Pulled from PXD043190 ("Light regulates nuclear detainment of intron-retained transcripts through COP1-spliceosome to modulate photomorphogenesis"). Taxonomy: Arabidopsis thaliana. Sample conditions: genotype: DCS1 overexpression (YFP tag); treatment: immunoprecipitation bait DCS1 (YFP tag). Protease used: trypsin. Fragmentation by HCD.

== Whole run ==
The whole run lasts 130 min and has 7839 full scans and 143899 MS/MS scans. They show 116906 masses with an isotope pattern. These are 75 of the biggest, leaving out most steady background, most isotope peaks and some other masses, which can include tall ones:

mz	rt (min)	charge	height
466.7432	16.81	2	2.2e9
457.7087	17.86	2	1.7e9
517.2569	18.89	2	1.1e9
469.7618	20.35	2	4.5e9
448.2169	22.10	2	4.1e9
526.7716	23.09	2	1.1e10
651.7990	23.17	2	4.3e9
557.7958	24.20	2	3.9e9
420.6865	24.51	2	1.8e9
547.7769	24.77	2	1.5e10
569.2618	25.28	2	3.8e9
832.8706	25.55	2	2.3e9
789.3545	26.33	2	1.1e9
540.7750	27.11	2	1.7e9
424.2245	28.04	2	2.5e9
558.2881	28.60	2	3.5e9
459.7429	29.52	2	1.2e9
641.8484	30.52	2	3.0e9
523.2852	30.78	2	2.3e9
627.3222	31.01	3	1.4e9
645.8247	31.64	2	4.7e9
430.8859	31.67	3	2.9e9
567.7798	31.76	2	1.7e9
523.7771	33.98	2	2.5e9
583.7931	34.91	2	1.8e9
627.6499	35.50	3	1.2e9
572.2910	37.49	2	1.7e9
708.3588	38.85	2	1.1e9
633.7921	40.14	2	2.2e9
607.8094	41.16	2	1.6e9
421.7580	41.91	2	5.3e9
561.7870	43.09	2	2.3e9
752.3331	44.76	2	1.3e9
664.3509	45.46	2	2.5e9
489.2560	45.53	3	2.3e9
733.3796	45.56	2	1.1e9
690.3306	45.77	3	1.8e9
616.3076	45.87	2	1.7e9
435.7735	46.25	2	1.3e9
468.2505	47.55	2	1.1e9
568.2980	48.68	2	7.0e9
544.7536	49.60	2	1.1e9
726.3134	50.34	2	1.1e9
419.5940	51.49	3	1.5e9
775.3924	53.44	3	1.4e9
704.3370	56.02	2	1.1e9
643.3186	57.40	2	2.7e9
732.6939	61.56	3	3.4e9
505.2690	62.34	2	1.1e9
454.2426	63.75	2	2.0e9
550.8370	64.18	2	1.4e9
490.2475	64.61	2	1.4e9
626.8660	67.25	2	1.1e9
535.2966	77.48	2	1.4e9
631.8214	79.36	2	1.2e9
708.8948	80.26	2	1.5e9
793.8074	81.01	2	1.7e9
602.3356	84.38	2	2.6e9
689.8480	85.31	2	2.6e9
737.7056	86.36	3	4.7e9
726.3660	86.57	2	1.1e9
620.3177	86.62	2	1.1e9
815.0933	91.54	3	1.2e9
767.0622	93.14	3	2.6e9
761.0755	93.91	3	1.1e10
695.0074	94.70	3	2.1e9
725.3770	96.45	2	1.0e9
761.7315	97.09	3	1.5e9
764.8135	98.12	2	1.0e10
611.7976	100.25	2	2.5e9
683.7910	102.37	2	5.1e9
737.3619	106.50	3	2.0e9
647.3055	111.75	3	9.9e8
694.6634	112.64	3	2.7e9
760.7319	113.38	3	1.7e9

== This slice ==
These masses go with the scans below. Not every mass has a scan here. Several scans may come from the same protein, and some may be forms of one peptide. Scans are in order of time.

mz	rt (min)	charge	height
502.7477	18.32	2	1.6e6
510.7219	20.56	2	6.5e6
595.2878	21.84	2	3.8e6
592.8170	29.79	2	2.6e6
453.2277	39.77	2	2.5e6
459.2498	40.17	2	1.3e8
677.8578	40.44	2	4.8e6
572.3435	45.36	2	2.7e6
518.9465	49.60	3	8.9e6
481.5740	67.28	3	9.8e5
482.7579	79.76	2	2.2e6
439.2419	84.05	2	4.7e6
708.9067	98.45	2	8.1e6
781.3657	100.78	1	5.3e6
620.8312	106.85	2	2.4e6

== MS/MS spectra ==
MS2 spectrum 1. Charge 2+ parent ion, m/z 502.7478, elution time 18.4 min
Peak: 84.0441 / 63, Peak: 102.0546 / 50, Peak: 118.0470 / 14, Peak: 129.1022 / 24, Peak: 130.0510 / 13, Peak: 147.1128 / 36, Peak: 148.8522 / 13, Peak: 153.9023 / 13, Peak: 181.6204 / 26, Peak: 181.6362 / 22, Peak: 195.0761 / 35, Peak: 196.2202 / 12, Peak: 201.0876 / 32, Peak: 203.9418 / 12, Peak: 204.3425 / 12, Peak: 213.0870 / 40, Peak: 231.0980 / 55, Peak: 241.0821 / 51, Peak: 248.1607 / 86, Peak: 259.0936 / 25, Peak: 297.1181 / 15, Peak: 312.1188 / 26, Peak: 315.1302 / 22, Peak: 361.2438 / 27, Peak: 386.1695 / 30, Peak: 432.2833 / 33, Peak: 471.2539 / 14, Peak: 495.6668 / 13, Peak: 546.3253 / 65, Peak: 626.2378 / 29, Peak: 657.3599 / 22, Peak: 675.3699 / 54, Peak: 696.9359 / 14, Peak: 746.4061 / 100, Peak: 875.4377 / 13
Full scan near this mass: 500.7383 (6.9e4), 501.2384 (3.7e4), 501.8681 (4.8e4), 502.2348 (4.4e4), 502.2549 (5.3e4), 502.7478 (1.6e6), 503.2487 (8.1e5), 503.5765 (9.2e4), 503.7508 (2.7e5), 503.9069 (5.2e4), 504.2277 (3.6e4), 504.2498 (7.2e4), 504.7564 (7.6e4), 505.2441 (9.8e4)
Top candidate: EEAENAITK
Estimated confidence: secure
Lower-ranked matches: none
Protein: RRM domain-containing protein (AXX17_At2g31980, A0A178W0G5)
Peak labels:
* 147.1128 = y1
* 248.1607 = y2
* 361.2438 = y3
* 432.2833 = y4
* 546.3253 = y5
* 675.3699 = y6
* 746.4061 = y7
* 875.4377 = y8
* 259.0936 = b2
* 129.1022 = y1-H2O
* 657.3599 = y6-H2O
* 241.0821 = b2-H2O
* 312.1188 = b3-H2O
* 626.2378 = b6-H2O
* 102.0546 = a1
* 231.0980 = a2
* 201.0876 = EA internal
* 297.1181 = AEN-H2O internal
* 315.1302 = AEN internal
* 386.1695 = AENA internal
* 84.0441 = imm E-H2O

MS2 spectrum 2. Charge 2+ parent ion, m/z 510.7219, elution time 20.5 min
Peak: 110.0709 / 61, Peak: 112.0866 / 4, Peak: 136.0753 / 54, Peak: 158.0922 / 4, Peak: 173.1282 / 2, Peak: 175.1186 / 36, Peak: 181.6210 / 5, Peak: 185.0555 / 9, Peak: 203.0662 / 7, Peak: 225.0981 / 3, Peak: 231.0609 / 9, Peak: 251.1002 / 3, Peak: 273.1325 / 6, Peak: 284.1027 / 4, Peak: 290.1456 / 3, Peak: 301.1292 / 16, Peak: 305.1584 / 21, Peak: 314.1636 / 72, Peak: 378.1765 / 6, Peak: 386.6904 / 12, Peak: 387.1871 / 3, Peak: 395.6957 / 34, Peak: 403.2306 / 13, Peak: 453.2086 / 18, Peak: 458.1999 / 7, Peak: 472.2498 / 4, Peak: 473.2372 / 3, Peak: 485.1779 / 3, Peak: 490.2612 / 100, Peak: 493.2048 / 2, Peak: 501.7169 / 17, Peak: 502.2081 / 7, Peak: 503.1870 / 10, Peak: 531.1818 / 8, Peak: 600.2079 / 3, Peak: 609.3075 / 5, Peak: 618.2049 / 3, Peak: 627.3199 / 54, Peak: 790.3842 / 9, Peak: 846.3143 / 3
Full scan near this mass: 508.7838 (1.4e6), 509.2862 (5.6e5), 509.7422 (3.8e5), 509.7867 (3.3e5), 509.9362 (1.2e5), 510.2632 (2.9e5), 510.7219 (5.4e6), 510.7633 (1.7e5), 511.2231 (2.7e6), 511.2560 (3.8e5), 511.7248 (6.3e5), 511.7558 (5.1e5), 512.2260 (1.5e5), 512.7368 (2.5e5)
Top candidate: DDYHSLDR
Estimated confidence: secure
Lower-ranked matches: none
Protein: Phosphoribulokinase, chloroplastic (At1g32060, P25697)
Peak labels:
* 175.1186 = y1
* 290.1456 = y2
* 403.2306 = y3
* 490.2612 = y4
* 627.3199 = y5
* 314.1636 = y5++
* 790.3842 = y6
* 395.6957 = y6++
* 453.2086 = y7++
* 231.0609 = b2
* 531.1818 = b4
* 158.0922 = y1-NH3
* 472.2498 = y4-H2O
* 473.2372 = y4-NH3
* 609.3075 = y5-H2O
* 305.1584 = y5-H2O++
* 386.6904 = y6-H2O++
* 600.2079 = b5-H2O
* 203.0662 = a2
* 503.1870 = a4
* 501.7169 = precursor-H2O++
* 502.2081 = precursor-NH3++
* 225.0981 = HS internal
* 273.1325 = YH-CO internal
* 301.1292 = YH internal
* 110.0709 = imm H
* 112.0866 = imm R-NH3
* 136.0753 = imm Y

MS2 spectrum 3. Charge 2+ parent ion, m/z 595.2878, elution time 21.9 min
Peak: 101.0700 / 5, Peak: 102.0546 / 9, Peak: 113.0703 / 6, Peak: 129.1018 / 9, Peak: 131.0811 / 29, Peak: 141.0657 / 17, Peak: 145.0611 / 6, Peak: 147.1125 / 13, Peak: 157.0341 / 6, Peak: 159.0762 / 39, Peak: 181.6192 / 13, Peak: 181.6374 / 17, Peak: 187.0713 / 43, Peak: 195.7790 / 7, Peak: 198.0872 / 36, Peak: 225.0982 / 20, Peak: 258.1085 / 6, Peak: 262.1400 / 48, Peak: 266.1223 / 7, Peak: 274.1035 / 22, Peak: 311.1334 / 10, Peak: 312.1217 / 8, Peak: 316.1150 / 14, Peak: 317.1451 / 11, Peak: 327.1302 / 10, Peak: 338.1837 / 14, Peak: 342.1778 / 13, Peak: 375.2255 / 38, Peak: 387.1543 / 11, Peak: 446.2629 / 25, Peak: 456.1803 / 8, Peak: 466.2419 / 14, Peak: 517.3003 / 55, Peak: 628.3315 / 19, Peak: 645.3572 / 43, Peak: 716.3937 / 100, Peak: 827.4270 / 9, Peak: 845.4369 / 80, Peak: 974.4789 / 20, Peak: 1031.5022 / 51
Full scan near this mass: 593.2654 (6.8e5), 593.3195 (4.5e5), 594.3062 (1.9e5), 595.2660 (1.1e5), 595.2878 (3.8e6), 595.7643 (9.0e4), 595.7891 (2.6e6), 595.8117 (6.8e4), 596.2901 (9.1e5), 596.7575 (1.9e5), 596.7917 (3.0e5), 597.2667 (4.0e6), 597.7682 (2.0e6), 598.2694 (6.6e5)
Top candidate: ASGEEAQAAIDK
Estimated confidence: secure
Lower-ranked matches: none
Protein: RRM domain-containing protein (AXX17_At2g31980, A0A178W0G5)
Peak labels:
* 147.1125 = y1
* 262.1400 = y2
* 375.2255 = y3
* 446.2629 = y4
* 517.3003 = y5
* 645.3572 = y6
* 716.3937 = y7
* 845.4369 = y8
* 974.4789 = y9
* 1031.5022 = y10
* 159.0762 = b2
* 129.1018 = y1-H2O
* 628.3315 = y6-NH3
* 827.4270 = y8-H2O
* 141.0657 = b2-H2O
* 198.0872 = b3-H2O
* 327.1302 = b4-H2O
* 131.0811 = a2
* 145.0611 = SG internal
* 187.0713 = GE internal
* 274.1035 = SGE internal
* 316.1150 = GEE internal
* 342.1778 = AQAA internal
* 387.1543 = GEEA internal
* 101.0700 = imm Q
* 102.0546 = imm E

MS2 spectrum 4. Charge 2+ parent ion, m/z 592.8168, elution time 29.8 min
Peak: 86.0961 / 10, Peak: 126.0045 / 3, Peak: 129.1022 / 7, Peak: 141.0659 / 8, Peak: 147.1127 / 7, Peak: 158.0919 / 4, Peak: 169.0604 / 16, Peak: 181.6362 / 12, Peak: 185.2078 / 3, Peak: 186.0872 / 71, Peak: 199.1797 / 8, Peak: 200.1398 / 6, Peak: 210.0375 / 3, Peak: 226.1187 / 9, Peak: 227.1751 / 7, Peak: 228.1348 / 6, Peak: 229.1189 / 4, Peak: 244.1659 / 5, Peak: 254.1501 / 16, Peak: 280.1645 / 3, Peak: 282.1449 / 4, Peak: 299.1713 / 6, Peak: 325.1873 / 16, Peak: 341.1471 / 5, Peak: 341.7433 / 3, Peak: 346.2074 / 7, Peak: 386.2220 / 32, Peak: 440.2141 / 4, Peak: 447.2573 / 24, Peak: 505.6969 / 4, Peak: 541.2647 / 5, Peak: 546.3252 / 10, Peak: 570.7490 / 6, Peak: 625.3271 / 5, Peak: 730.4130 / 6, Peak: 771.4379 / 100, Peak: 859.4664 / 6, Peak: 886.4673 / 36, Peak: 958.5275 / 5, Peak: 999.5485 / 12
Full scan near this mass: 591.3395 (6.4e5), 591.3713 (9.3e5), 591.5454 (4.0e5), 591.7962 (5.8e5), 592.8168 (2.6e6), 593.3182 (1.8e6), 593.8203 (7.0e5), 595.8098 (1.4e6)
Top candidate: ANIDPQVTAQK
Estimated confidence: secure
Lower-ranked matches: none
Protein: Probable protein phosphatase 2C 55 (At4g16580, Q9SUK9)
Peak labels:
* 147.1127 = y1
* 346.2074 = y3
* 447.2573 = y4
* 546.3252 = y5
* 771.4379 = y7
* 386.2220 = y7++
* 886.4673 = y8
* 999.5485 = y9
* 186.0872 = b2
* 299.1713 = b3
* 129.1022 = y1-H2O
* 169.0604 = b2-NH3
* 282.1449 = b3-NH3
* 158.0919 = a2
* 200.1398 = NI-CO internal
* 226.1187 = PQ internal
* 228.1348 = NI internal
* 229.1189 = ID internal
* 325.1873 = PQV internal
* 341.1471 = DPQ internal
* 440.2141 = NIDP internal
* 625.3271 = PQVTAQ internal
* 86.0961 = imm L/I

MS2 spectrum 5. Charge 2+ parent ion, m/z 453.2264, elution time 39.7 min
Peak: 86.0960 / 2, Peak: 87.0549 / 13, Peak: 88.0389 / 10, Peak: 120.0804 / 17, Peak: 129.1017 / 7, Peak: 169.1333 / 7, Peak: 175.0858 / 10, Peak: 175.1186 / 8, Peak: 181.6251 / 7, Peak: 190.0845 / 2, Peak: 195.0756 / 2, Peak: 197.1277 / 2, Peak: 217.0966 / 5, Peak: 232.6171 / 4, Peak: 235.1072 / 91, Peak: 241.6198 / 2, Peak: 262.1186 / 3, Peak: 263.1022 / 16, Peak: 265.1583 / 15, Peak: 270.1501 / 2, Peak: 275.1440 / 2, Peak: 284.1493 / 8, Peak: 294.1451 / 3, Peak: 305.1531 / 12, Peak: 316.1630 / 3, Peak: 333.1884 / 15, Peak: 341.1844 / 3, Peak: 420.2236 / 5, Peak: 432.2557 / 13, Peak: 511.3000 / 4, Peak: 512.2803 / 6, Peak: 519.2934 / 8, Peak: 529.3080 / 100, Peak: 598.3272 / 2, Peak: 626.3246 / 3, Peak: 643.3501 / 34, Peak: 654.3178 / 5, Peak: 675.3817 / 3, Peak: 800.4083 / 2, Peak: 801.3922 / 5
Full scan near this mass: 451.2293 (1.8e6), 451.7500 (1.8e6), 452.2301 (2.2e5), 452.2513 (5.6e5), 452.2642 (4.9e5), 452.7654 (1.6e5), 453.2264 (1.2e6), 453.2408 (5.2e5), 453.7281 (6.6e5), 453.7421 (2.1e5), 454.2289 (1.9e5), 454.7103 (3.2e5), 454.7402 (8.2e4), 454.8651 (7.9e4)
Top candidate: DFNPVSAR
Estimated confidence: secure
Lower-ranked matches: none
Protein: RRM domain-containing protein (AXX17_At2g31980, A0A178W0G5)
Peak labels:
* 175.1186 = y1
* 333.1884 = y3
* 432.2557 = y4
* 529.3080 = y5
* 265.1583 = y5++
* 643.3501 = y6
* 263.1022 = b2
* 316.1630 = y3-NH3
* 511.3000 = y5-H2O
* 512.2803 = y5-NH3
* 626.3246 = y6-NH3
* 88.0389 = a1
* 235.1072 = a2
* 169.1333 = PV-CO internal
* 197.1277 = PV internal
* 262.1186 = FN internal
* 87.0549 = imm N
* 120.0804 = imm F

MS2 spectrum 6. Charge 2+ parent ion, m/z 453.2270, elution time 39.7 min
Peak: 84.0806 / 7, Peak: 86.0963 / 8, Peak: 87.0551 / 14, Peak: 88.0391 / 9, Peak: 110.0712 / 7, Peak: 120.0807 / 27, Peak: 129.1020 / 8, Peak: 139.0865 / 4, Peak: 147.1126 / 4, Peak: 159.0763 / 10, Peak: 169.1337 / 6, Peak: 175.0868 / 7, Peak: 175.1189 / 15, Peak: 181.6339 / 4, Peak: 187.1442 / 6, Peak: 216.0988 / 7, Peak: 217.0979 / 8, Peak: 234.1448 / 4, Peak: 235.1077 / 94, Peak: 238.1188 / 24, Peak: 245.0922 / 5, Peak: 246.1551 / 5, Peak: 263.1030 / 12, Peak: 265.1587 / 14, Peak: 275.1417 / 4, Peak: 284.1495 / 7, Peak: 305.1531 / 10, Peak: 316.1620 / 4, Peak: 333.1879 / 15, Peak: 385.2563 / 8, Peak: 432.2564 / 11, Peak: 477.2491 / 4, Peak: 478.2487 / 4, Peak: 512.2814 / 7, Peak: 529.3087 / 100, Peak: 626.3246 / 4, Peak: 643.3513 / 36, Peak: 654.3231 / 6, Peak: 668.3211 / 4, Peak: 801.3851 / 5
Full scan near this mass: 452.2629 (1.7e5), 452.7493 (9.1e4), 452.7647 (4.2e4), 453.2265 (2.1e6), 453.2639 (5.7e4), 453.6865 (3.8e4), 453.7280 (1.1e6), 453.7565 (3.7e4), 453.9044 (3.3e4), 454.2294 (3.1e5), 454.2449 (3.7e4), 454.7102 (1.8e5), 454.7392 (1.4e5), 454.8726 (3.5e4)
The same precursor as scan 5 and at about the same time. The peaks in common include scan 5's b2, y1, y3, y4, y5, y5++ and y6.
Top candidate: DFNPVSAR
Estimated confidence: secure
Lower-ranked matches: none
Protein: RRM domain-containing protein (AXX17_At2g31980, A0A178W0G5)
Peak labels:
* 175.1189 = y1
* 246.1551 = y2
* 333.1879 = y3
* 432.2564 = y4
* 529.3087 = y5
* 265.1587 = y5++
* 643.3513 = y6
* 263.1030 = b2
* 316.1620 = y3-NH3
* 512.2814 = y5-NH3
* 626.3246 = y6-NH3
* 245.0922 = b2-H2O
* 88.0391 = a1
* 235.1077 = a2
* 159.0763 = SA internal
* 87.0551 = imm N
* 120.0807 = imm F

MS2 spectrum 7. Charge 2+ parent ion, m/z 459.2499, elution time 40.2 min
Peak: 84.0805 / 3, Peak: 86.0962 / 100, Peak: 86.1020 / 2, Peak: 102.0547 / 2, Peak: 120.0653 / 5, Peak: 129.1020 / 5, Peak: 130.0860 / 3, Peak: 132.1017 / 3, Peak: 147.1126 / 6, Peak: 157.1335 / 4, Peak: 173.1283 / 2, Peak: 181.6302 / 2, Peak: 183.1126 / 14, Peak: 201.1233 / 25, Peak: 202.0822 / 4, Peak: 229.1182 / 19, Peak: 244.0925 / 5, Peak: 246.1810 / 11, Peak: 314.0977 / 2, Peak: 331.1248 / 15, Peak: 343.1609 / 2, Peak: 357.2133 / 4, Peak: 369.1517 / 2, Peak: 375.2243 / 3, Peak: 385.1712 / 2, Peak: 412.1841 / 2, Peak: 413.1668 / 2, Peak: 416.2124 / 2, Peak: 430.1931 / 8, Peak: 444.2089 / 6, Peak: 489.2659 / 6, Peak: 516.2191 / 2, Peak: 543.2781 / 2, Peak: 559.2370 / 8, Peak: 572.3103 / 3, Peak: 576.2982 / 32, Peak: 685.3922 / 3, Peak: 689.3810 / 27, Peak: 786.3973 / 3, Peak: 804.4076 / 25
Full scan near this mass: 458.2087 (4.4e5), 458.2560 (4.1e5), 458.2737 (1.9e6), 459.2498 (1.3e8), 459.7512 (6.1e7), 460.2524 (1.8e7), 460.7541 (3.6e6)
Top candidate: LDISNEVK
Estimated confidence: secure
Lower-ranked matches: none
Protein: Phosphoribulokinase, chloroplastic (At1g32060, P25697)
Peak labels:
* 147.1126 = y1
* 246.1810 = y2
* 375.2243 = y3
* 489.2659 = y4
* 576.2982 = y5
* 689.3810 = y6
* 804.4076 = y7
* 229.1182 = b2
* 543.2781 = b5
* 129.1020 = y1-H2O
* 130.0860 = y1-NH3
* 357.2133 = y3-H2O
* 786.3973 = y7-H2O
* 201.1233 = a2
* 202.0822 = SN internal
* 244.0925 = NE internal
* 331.1248 = SNE internal
* 343.1609 = NEV internal
* 430.1931 = DISN internal
* 444.2089 = ISNE internal
* 84.0805 = imm K-NH3
* 86.0962 = imm L/I
* 102.0547 = imm E

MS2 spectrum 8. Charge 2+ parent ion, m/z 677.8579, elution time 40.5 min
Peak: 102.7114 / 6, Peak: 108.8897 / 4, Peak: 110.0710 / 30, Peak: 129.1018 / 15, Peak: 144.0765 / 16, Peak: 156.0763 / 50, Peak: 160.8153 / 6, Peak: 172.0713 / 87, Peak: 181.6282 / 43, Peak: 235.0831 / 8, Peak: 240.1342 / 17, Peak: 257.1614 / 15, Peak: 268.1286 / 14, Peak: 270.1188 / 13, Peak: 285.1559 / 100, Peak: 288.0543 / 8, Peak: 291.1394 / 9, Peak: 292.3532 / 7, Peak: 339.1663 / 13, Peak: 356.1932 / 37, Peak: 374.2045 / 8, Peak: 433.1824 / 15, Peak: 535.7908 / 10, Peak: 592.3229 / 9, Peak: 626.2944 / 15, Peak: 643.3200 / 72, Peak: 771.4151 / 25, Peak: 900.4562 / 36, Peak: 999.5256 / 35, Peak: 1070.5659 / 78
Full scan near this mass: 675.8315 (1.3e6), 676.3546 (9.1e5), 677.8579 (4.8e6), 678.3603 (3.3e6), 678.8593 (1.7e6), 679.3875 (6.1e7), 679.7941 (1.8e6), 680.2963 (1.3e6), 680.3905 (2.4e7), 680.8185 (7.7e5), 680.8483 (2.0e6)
Top candidate: NGIAVEKPIYNH
Estimated confidence: secure
Lower-ranked matches: none
Protein: Phosphoribulokinase, chloroplastic (At1g32060, P25697)
Peak labels:
* 156.0763 = y1
* 270.1188 = y2
* 433.1824 = y3
* 643.3200 = y5
* 771.4151 = y6
* 900.4562 = y7
* 999.5256 = y8
* 1070.5659 = y9
* 535.7908 = y9++
* 592.3229 = y10++
* 172.0713 = b2
* 285.1559 = b3
* 356.1932 = b4
* 626.2944 = y5-NH3
* 268.1286 = b3-NH3
* 339.1663 = b4-NH3
* 144.0765 = a2
* 257.1614 = a3
* 374.2045 = PIY internal
* 110.0710 = imm H

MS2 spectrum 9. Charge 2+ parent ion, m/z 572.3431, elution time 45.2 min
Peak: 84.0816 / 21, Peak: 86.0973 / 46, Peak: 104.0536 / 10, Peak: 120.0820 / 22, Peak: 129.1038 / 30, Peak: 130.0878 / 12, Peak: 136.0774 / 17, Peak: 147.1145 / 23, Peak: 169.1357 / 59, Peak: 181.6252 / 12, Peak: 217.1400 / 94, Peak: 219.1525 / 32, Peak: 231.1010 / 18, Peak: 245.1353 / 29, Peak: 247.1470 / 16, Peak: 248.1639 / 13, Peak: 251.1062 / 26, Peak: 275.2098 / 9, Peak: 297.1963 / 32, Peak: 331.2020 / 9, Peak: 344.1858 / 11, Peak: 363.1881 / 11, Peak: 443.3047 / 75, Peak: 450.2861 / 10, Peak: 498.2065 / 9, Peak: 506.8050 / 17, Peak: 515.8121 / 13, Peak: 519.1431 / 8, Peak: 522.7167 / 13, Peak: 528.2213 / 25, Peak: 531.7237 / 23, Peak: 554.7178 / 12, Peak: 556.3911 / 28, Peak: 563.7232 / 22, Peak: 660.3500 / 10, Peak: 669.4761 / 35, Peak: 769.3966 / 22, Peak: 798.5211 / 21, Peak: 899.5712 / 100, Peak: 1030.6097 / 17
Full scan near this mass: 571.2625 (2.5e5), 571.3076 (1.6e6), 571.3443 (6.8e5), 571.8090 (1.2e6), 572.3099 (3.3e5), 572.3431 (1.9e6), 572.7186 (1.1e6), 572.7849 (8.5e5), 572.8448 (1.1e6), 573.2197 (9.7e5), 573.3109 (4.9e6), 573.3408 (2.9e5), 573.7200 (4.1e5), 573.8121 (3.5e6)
Top candidate: IMTEILPAKK
Estimated confidence: secure
Lower-ranked matches: none
Protein: Peptide methionine sulfoxide reductase A3 (MSRA3, Q9LY14)
Peak labels:
* 147.1145 = y1
* 275.2098 = y2
* 443.3047 = y4
* 556.3911 = y5
* 669.4761 = y6
* 798.5211 = y7
* 899.5712 = y8
* 450.2861 = y8++
* 1030.6097 = y9
* 515.8121 = y9++
* 245.1353 = b2
* 129.1038 = y1-H2O
* 130.0878 = y1-NH3
* 506.8050 = y9-H2O++
* 217.1400 = a2
* 231.1010 = TE internal
* 297.1963 = PAK internal
* 344.1858 = TEI internal
* 84.0816 = imm K-NH3
* 86.0973 = imm L/I
* 104.0536 = imm M

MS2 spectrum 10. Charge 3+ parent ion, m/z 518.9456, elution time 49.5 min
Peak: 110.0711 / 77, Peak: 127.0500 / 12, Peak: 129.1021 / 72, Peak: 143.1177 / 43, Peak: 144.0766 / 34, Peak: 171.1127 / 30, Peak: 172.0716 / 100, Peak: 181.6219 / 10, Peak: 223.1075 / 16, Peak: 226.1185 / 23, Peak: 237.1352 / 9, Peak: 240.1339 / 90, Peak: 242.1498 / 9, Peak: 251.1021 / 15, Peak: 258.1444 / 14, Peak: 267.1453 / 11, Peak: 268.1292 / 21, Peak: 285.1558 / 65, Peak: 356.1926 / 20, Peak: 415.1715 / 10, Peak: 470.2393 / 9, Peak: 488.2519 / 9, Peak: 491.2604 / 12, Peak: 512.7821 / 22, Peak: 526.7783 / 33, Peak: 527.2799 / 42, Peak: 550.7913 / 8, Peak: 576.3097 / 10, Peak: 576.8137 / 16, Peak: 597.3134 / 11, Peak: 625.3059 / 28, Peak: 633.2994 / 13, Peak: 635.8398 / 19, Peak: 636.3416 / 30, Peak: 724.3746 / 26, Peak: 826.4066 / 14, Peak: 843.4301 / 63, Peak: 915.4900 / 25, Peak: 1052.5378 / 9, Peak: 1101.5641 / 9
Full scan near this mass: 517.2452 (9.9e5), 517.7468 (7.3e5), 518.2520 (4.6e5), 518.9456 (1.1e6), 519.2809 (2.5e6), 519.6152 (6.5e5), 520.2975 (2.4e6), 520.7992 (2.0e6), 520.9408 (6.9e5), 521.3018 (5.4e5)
Compared with scan 8, the neutral mass is about 200.11 Da heavier. Shared peaks include scan 8's b2, b3 and b4. Shifted by that mass, divided by the ion's charge: scan 8's y2 to 470.2393 (y4 here), y3 to 633.2994 (y5 here), y5 to 843.4301 (y7 here), y9++ to 635.8398 (y11++ here).
Top candidate: NGIAVEKPIYNHVT
Estimated confidence: secure
Lower-ranked matches: none
Protein: Phosphoribulokinase, chloroplastic (At1g32060, P25697)
Peak labels:
* 470.2393 = y4
* 633.2994 = y5
* 843.4301 = y7
* 550.7913 = y9++
* 635.8398 = y11++
* 172.0716 = b2
* 285.1558 = b3
* 356.1926 = b4
* 826.4066 = y7-NH3
* 267.1453 = b3-H2O
* 268.1292 = b3-NH3
* 144.0766 = a2
* 143.1177 = GI-CO internal
* 171.1127 = GI internal
* 237.1352 = HV internal
* 240.1339 = EK-H2O internal
* 242.1498 = GIA internal
* 258.1444 = EK internal
* 415.1715 = YNH internal
* 488.2519 = PIYN internal
* 625.3059 = PIYNH internal
* 724.3746 = PIYNHV internal
* 110.0711 = imm H
* 636.3416 = y11++ isotope

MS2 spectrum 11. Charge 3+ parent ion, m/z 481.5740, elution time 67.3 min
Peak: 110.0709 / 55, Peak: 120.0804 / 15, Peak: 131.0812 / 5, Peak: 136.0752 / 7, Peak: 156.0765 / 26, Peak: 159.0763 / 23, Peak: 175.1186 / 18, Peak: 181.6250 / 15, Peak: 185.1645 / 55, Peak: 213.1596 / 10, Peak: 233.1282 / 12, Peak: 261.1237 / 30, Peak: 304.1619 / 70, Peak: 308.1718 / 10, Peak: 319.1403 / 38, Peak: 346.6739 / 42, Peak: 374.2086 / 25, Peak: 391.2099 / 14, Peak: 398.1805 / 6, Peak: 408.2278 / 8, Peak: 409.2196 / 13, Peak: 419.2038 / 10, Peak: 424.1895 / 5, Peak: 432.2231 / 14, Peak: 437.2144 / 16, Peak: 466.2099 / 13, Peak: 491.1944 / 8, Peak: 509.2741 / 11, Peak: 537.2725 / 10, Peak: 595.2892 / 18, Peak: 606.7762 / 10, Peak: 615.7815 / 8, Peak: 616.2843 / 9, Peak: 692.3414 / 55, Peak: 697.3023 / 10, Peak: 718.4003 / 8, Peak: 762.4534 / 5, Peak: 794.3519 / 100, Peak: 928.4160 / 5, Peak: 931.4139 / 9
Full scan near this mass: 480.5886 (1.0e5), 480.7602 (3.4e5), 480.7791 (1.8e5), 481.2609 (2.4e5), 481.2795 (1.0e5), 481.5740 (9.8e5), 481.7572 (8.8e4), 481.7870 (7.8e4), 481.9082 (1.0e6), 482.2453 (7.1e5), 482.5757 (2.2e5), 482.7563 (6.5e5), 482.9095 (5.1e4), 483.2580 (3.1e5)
Top candidate: VIEGLHPMFDER
Estimated confidence: secure
Lower-ranked matches: none
Protein: Phosphoribulokinase, chloroplastic (At1g32060, P25697)
Peak labels:
* 175.1186 = y1
* 304.1619 = y2
* 697.3023 = y5
* 794.3519 = y6
* 931.4139 = y7
* 466.2099 = y7++
* 615.7815 = y10++
* 213.1596 = b2
* 606.7762 = y10-H2O++
* 185.1645 = a2
* 308.1718 = GLH internal
* 437.2144 = EGLH internal
* 491.1944 = PMFD internal
* 110.0709 = imm H
* 120.0804 = imm F
* 616.2843 = y10++ isotope

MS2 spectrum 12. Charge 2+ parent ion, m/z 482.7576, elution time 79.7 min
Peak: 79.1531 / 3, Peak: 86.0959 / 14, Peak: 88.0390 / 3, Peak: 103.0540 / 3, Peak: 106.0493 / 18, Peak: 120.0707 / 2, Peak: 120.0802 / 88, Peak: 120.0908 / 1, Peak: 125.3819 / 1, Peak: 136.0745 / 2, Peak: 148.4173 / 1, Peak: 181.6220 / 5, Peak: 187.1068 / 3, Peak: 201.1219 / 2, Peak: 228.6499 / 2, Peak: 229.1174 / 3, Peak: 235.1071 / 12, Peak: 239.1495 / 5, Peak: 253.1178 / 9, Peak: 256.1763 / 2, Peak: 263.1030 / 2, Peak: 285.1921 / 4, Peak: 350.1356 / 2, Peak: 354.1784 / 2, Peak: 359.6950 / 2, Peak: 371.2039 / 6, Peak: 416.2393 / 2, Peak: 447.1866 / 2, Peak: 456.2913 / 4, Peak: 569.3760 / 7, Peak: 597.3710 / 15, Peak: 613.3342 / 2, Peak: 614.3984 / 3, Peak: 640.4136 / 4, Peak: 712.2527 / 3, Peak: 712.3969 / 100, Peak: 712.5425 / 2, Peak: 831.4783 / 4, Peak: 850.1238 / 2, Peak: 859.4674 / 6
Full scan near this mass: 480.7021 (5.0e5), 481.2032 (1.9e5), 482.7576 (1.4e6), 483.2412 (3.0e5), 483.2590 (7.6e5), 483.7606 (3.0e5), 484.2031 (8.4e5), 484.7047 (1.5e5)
Top candidate: VRDLLDFS
Estimated confidence: secure
Lower-ranked matches: none
Protein: Phosphoribulokinase, chloroplastic (At1g32060, P25697)
Peak labels:
* 106.0493 = y1
* 253.1178 = y2
* 256.1763 = b2
* 371.2039 = b3
* 597.3710 = b5
* 712.3969 = b6
* 859.4674 = b7
* 88.0390 = y1-H2O
* 235.1071 = y2-H2O
* 350.1356 = y3-H2O
* 239.1495 = b2-NH3
* 354.1784 = b3-NH3
* 569.3760 = a5
* 201.1219 = DL-CO internal
* 229.1174 = DL internal
* 263.1030 = DF internal
* 86.0959 = imm L/I
* 120.0802 = imm F

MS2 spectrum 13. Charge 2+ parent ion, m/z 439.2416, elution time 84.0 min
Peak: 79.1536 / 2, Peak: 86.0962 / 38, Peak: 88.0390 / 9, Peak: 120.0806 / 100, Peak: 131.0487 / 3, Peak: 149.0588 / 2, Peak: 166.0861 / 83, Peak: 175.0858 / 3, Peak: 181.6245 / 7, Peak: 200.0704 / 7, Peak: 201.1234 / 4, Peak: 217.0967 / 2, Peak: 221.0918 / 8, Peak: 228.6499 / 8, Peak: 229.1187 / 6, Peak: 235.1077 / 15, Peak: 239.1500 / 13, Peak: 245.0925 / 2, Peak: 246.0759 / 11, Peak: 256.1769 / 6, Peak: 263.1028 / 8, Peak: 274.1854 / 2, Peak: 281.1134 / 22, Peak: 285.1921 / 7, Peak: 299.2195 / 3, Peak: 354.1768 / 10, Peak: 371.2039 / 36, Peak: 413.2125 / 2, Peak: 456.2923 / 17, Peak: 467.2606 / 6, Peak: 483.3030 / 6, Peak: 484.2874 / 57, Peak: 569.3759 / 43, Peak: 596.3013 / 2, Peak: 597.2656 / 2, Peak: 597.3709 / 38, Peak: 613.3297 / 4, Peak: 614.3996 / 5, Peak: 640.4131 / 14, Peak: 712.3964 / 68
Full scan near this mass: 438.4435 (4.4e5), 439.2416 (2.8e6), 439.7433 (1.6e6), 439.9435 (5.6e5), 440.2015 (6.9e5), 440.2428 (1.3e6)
Relative to scan 12, this peptide measures about 87.03 Da lighter. Shared peaks include that scan's b2, b3, b5 and b6. Moved by the same mass: scan 12's y2 to 166.0861 (y1 here).
Top candidate: VRDLLDF
Estimated confidence: secure
Lower-ranked matches: none
Protein: Phosphoribulokinase, chloroplastic (At1g32060, P25697)
Peak labels:
* 166.0861 = y1
* 281.1134 = y2
* 256.1769 = b2
* 371.2039 = b3
* 484.2874 = b4
* 597.3709 = b5
* 712.3964 = b6
* 263.1028 = y2-H2O
* 239.1500 = b2-NH3
* 354.1768 = b3-NH3
* 467.2606 = b4-NH3
* 456.2923 = a4
* 569.3759 = a5
* 201.1234 = DL-CO internal
* 229.1187 = DL internal
* 86.0962 = imm L/I
* 88.0390 = imm D
* 120.0806 = imm F

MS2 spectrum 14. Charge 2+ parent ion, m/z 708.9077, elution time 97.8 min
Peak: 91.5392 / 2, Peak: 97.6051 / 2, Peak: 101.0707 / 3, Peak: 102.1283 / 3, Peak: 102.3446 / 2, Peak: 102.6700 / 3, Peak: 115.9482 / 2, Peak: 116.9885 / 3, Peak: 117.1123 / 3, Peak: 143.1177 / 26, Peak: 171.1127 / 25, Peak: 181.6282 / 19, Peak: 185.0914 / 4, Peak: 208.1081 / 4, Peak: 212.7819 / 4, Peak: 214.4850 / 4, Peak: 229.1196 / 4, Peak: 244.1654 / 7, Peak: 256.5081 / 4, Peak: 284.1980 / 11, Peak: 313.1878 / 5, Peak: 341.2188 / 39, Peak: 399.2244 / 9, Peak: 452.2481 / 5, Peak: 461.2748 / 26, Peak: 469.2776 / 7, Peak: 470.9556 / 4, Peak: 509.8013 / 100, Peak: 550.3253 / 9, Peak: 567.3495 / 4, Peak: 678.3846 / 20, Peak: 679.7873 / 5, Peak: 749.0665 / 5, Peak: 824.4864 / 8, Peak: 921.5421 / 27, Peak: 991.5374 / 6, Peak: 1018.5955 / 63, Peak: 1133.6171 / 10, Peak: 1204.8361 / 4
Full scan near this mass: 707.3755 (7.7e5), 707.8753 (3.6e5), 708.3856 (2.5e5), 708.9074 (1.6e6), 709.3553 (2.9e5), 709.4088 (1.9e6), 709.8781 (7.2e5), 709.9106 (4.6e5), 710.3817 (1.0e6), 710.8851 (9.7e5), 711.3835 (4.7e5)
Top candidate: GLLDPPELIQPPK
Estimated confidence: secure
Lower-ranked matches: none
Protein: Phosphoribulokinase, chloroplastic (At1g32060, P25697)
Peak labels:
* 244.1654 = y2
* 341.2188 = y3
* 469.2776 = y4
* 824.4864 = y7
* 921.5421 = y8
* 461.2748 = y8++
* 1018.5955 = y9
* 509.8013 = y9++
* 1133.6171 = y10
* 171.1127 = b2
* 284.1980 = b3
* 399.2244 = b4
* 452.2481 = y4-NH3
* 143.1177 = a2
* 229.1196 = LD internal
* 550.3253 = PPELI internal
* 678.3846 = PPELIQ internal
* 101.0707 = imm Q

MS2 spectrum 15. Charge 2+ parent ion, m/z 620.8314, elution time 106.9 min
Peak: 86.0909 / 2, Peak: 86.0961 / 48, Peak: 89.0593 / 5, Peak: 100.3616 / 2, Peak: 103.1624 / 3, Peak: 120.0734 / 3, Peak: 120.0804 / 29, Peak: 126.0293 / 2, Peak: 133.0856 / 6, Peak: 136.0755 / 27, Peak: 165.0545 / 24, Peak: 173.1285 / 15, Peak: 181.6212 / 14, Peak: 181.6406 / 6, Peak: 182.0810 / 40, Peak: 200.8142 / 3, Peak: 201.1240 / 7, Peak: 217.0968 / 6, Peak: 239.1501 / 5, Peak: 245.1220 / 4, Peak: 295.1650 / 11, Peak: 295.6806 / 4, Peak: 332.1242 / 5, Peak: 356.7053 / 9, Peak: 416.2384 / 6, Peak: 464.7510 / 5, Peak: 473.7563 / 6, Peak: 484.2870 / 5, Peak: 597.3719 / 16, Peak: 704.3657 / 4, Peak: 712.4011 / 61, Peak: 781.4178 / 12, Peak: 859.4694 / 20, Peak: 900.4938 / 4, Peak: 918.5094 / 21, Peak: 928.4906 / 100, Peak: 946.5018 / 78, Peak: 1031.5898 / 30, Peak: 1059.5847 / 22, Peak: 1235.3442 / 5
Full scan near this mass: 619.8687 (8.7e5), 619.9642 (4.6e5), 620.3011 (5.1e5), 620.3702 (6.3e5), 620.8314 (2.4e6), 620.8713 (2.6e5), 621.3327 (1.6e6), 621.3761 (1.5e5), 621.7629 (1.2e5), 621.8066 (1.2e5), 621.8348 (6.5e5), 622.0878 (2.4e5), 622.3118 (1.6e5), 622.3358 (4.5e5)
Relative to scan 12, the neutral mass is about 276.15 Da heavier. Shared peaks include that scan's b5, b6 and b7.
Top candidate: VRDLLDFSIY
Estimated confidence: secure
Lower-ranked matches: none
Protein: Phosphoribulokinase, chloroplastic (At1g32060, P25697)
Peak labels:
* 182.0810 = y1
* 295.1650 = y2
* 484.2870 = b4
* 597.3719 = b5
* 712.4011 = b6
* 356.7053 = b6++
* 859.4694 = b7
* 946.5018 = b8
* 473.7563 = b8++
* 1059.5847 = b9
* 239.1501 = b2-NH3
* 928.4906 = b8-H2O
* 464.7510 = b8-H2O++
* 918.5094 = a8
* 1031.5898 = a9
* 173.1285 = SI-CO internal
* 201.1240 = SI internal
* 86.0961 = imm L/I
* 120.0804 = imm F
* 136.0755 = imm Y

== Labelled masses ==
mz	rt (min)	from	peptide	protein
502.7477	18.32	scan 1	EEAENAITK	RRM domain-containing protein (A0A178W0G5)
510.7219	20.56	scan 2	DDYHSLDR	At1g32060
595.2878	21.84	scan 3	ASGEEAQAAIDK	RRM domain-containing protein (A0A178W0G5)
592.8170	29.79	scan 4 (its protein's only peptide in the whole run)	ANIDPQVTAQK	At4g16580 (rests on one peptide)
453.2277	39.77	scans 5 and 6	DFNPVSAR	RRM domain-containing protein (A0A178W0G5)
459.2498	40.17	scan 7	LDISNEVK	At1g32060
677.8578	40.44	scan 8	NGIAVEKPIYNH	At1g32060
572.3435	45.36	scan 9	IMTEILPAKK	MSRA3
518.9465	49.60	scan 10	NGIAVEKPIYNHVT	At1g32060
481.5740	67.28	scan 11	VIEGLHPMFDER	At1g32060
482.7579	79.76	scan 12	VRDLLDFS	At1g32060
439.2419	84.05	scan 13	VRDLLDF	At1g32060
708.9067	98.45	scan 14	GLLDPPELIQPPK	At1g32060
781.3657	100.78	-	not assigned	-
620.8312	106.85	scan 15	VRDLLDFSIY	At1g32060

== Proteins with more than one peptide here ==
- Scans 1, 3, 5 and 6: 3 peptides of RRM domain-containing protein (AXX17_At2g31980, A0A178W0G5). These scans cover residues 143-154, 218-225 and 247-255 of its 308 residues.
- Scans 2, 7, 8, 10, 11, 12, 13, 14 and 15: 9 peptides of Phosphoribulokinase, chloroplastic (At1g32060, P25697). These scans cover residues 102-109, 139-165 and 168-197 of its 395 residues.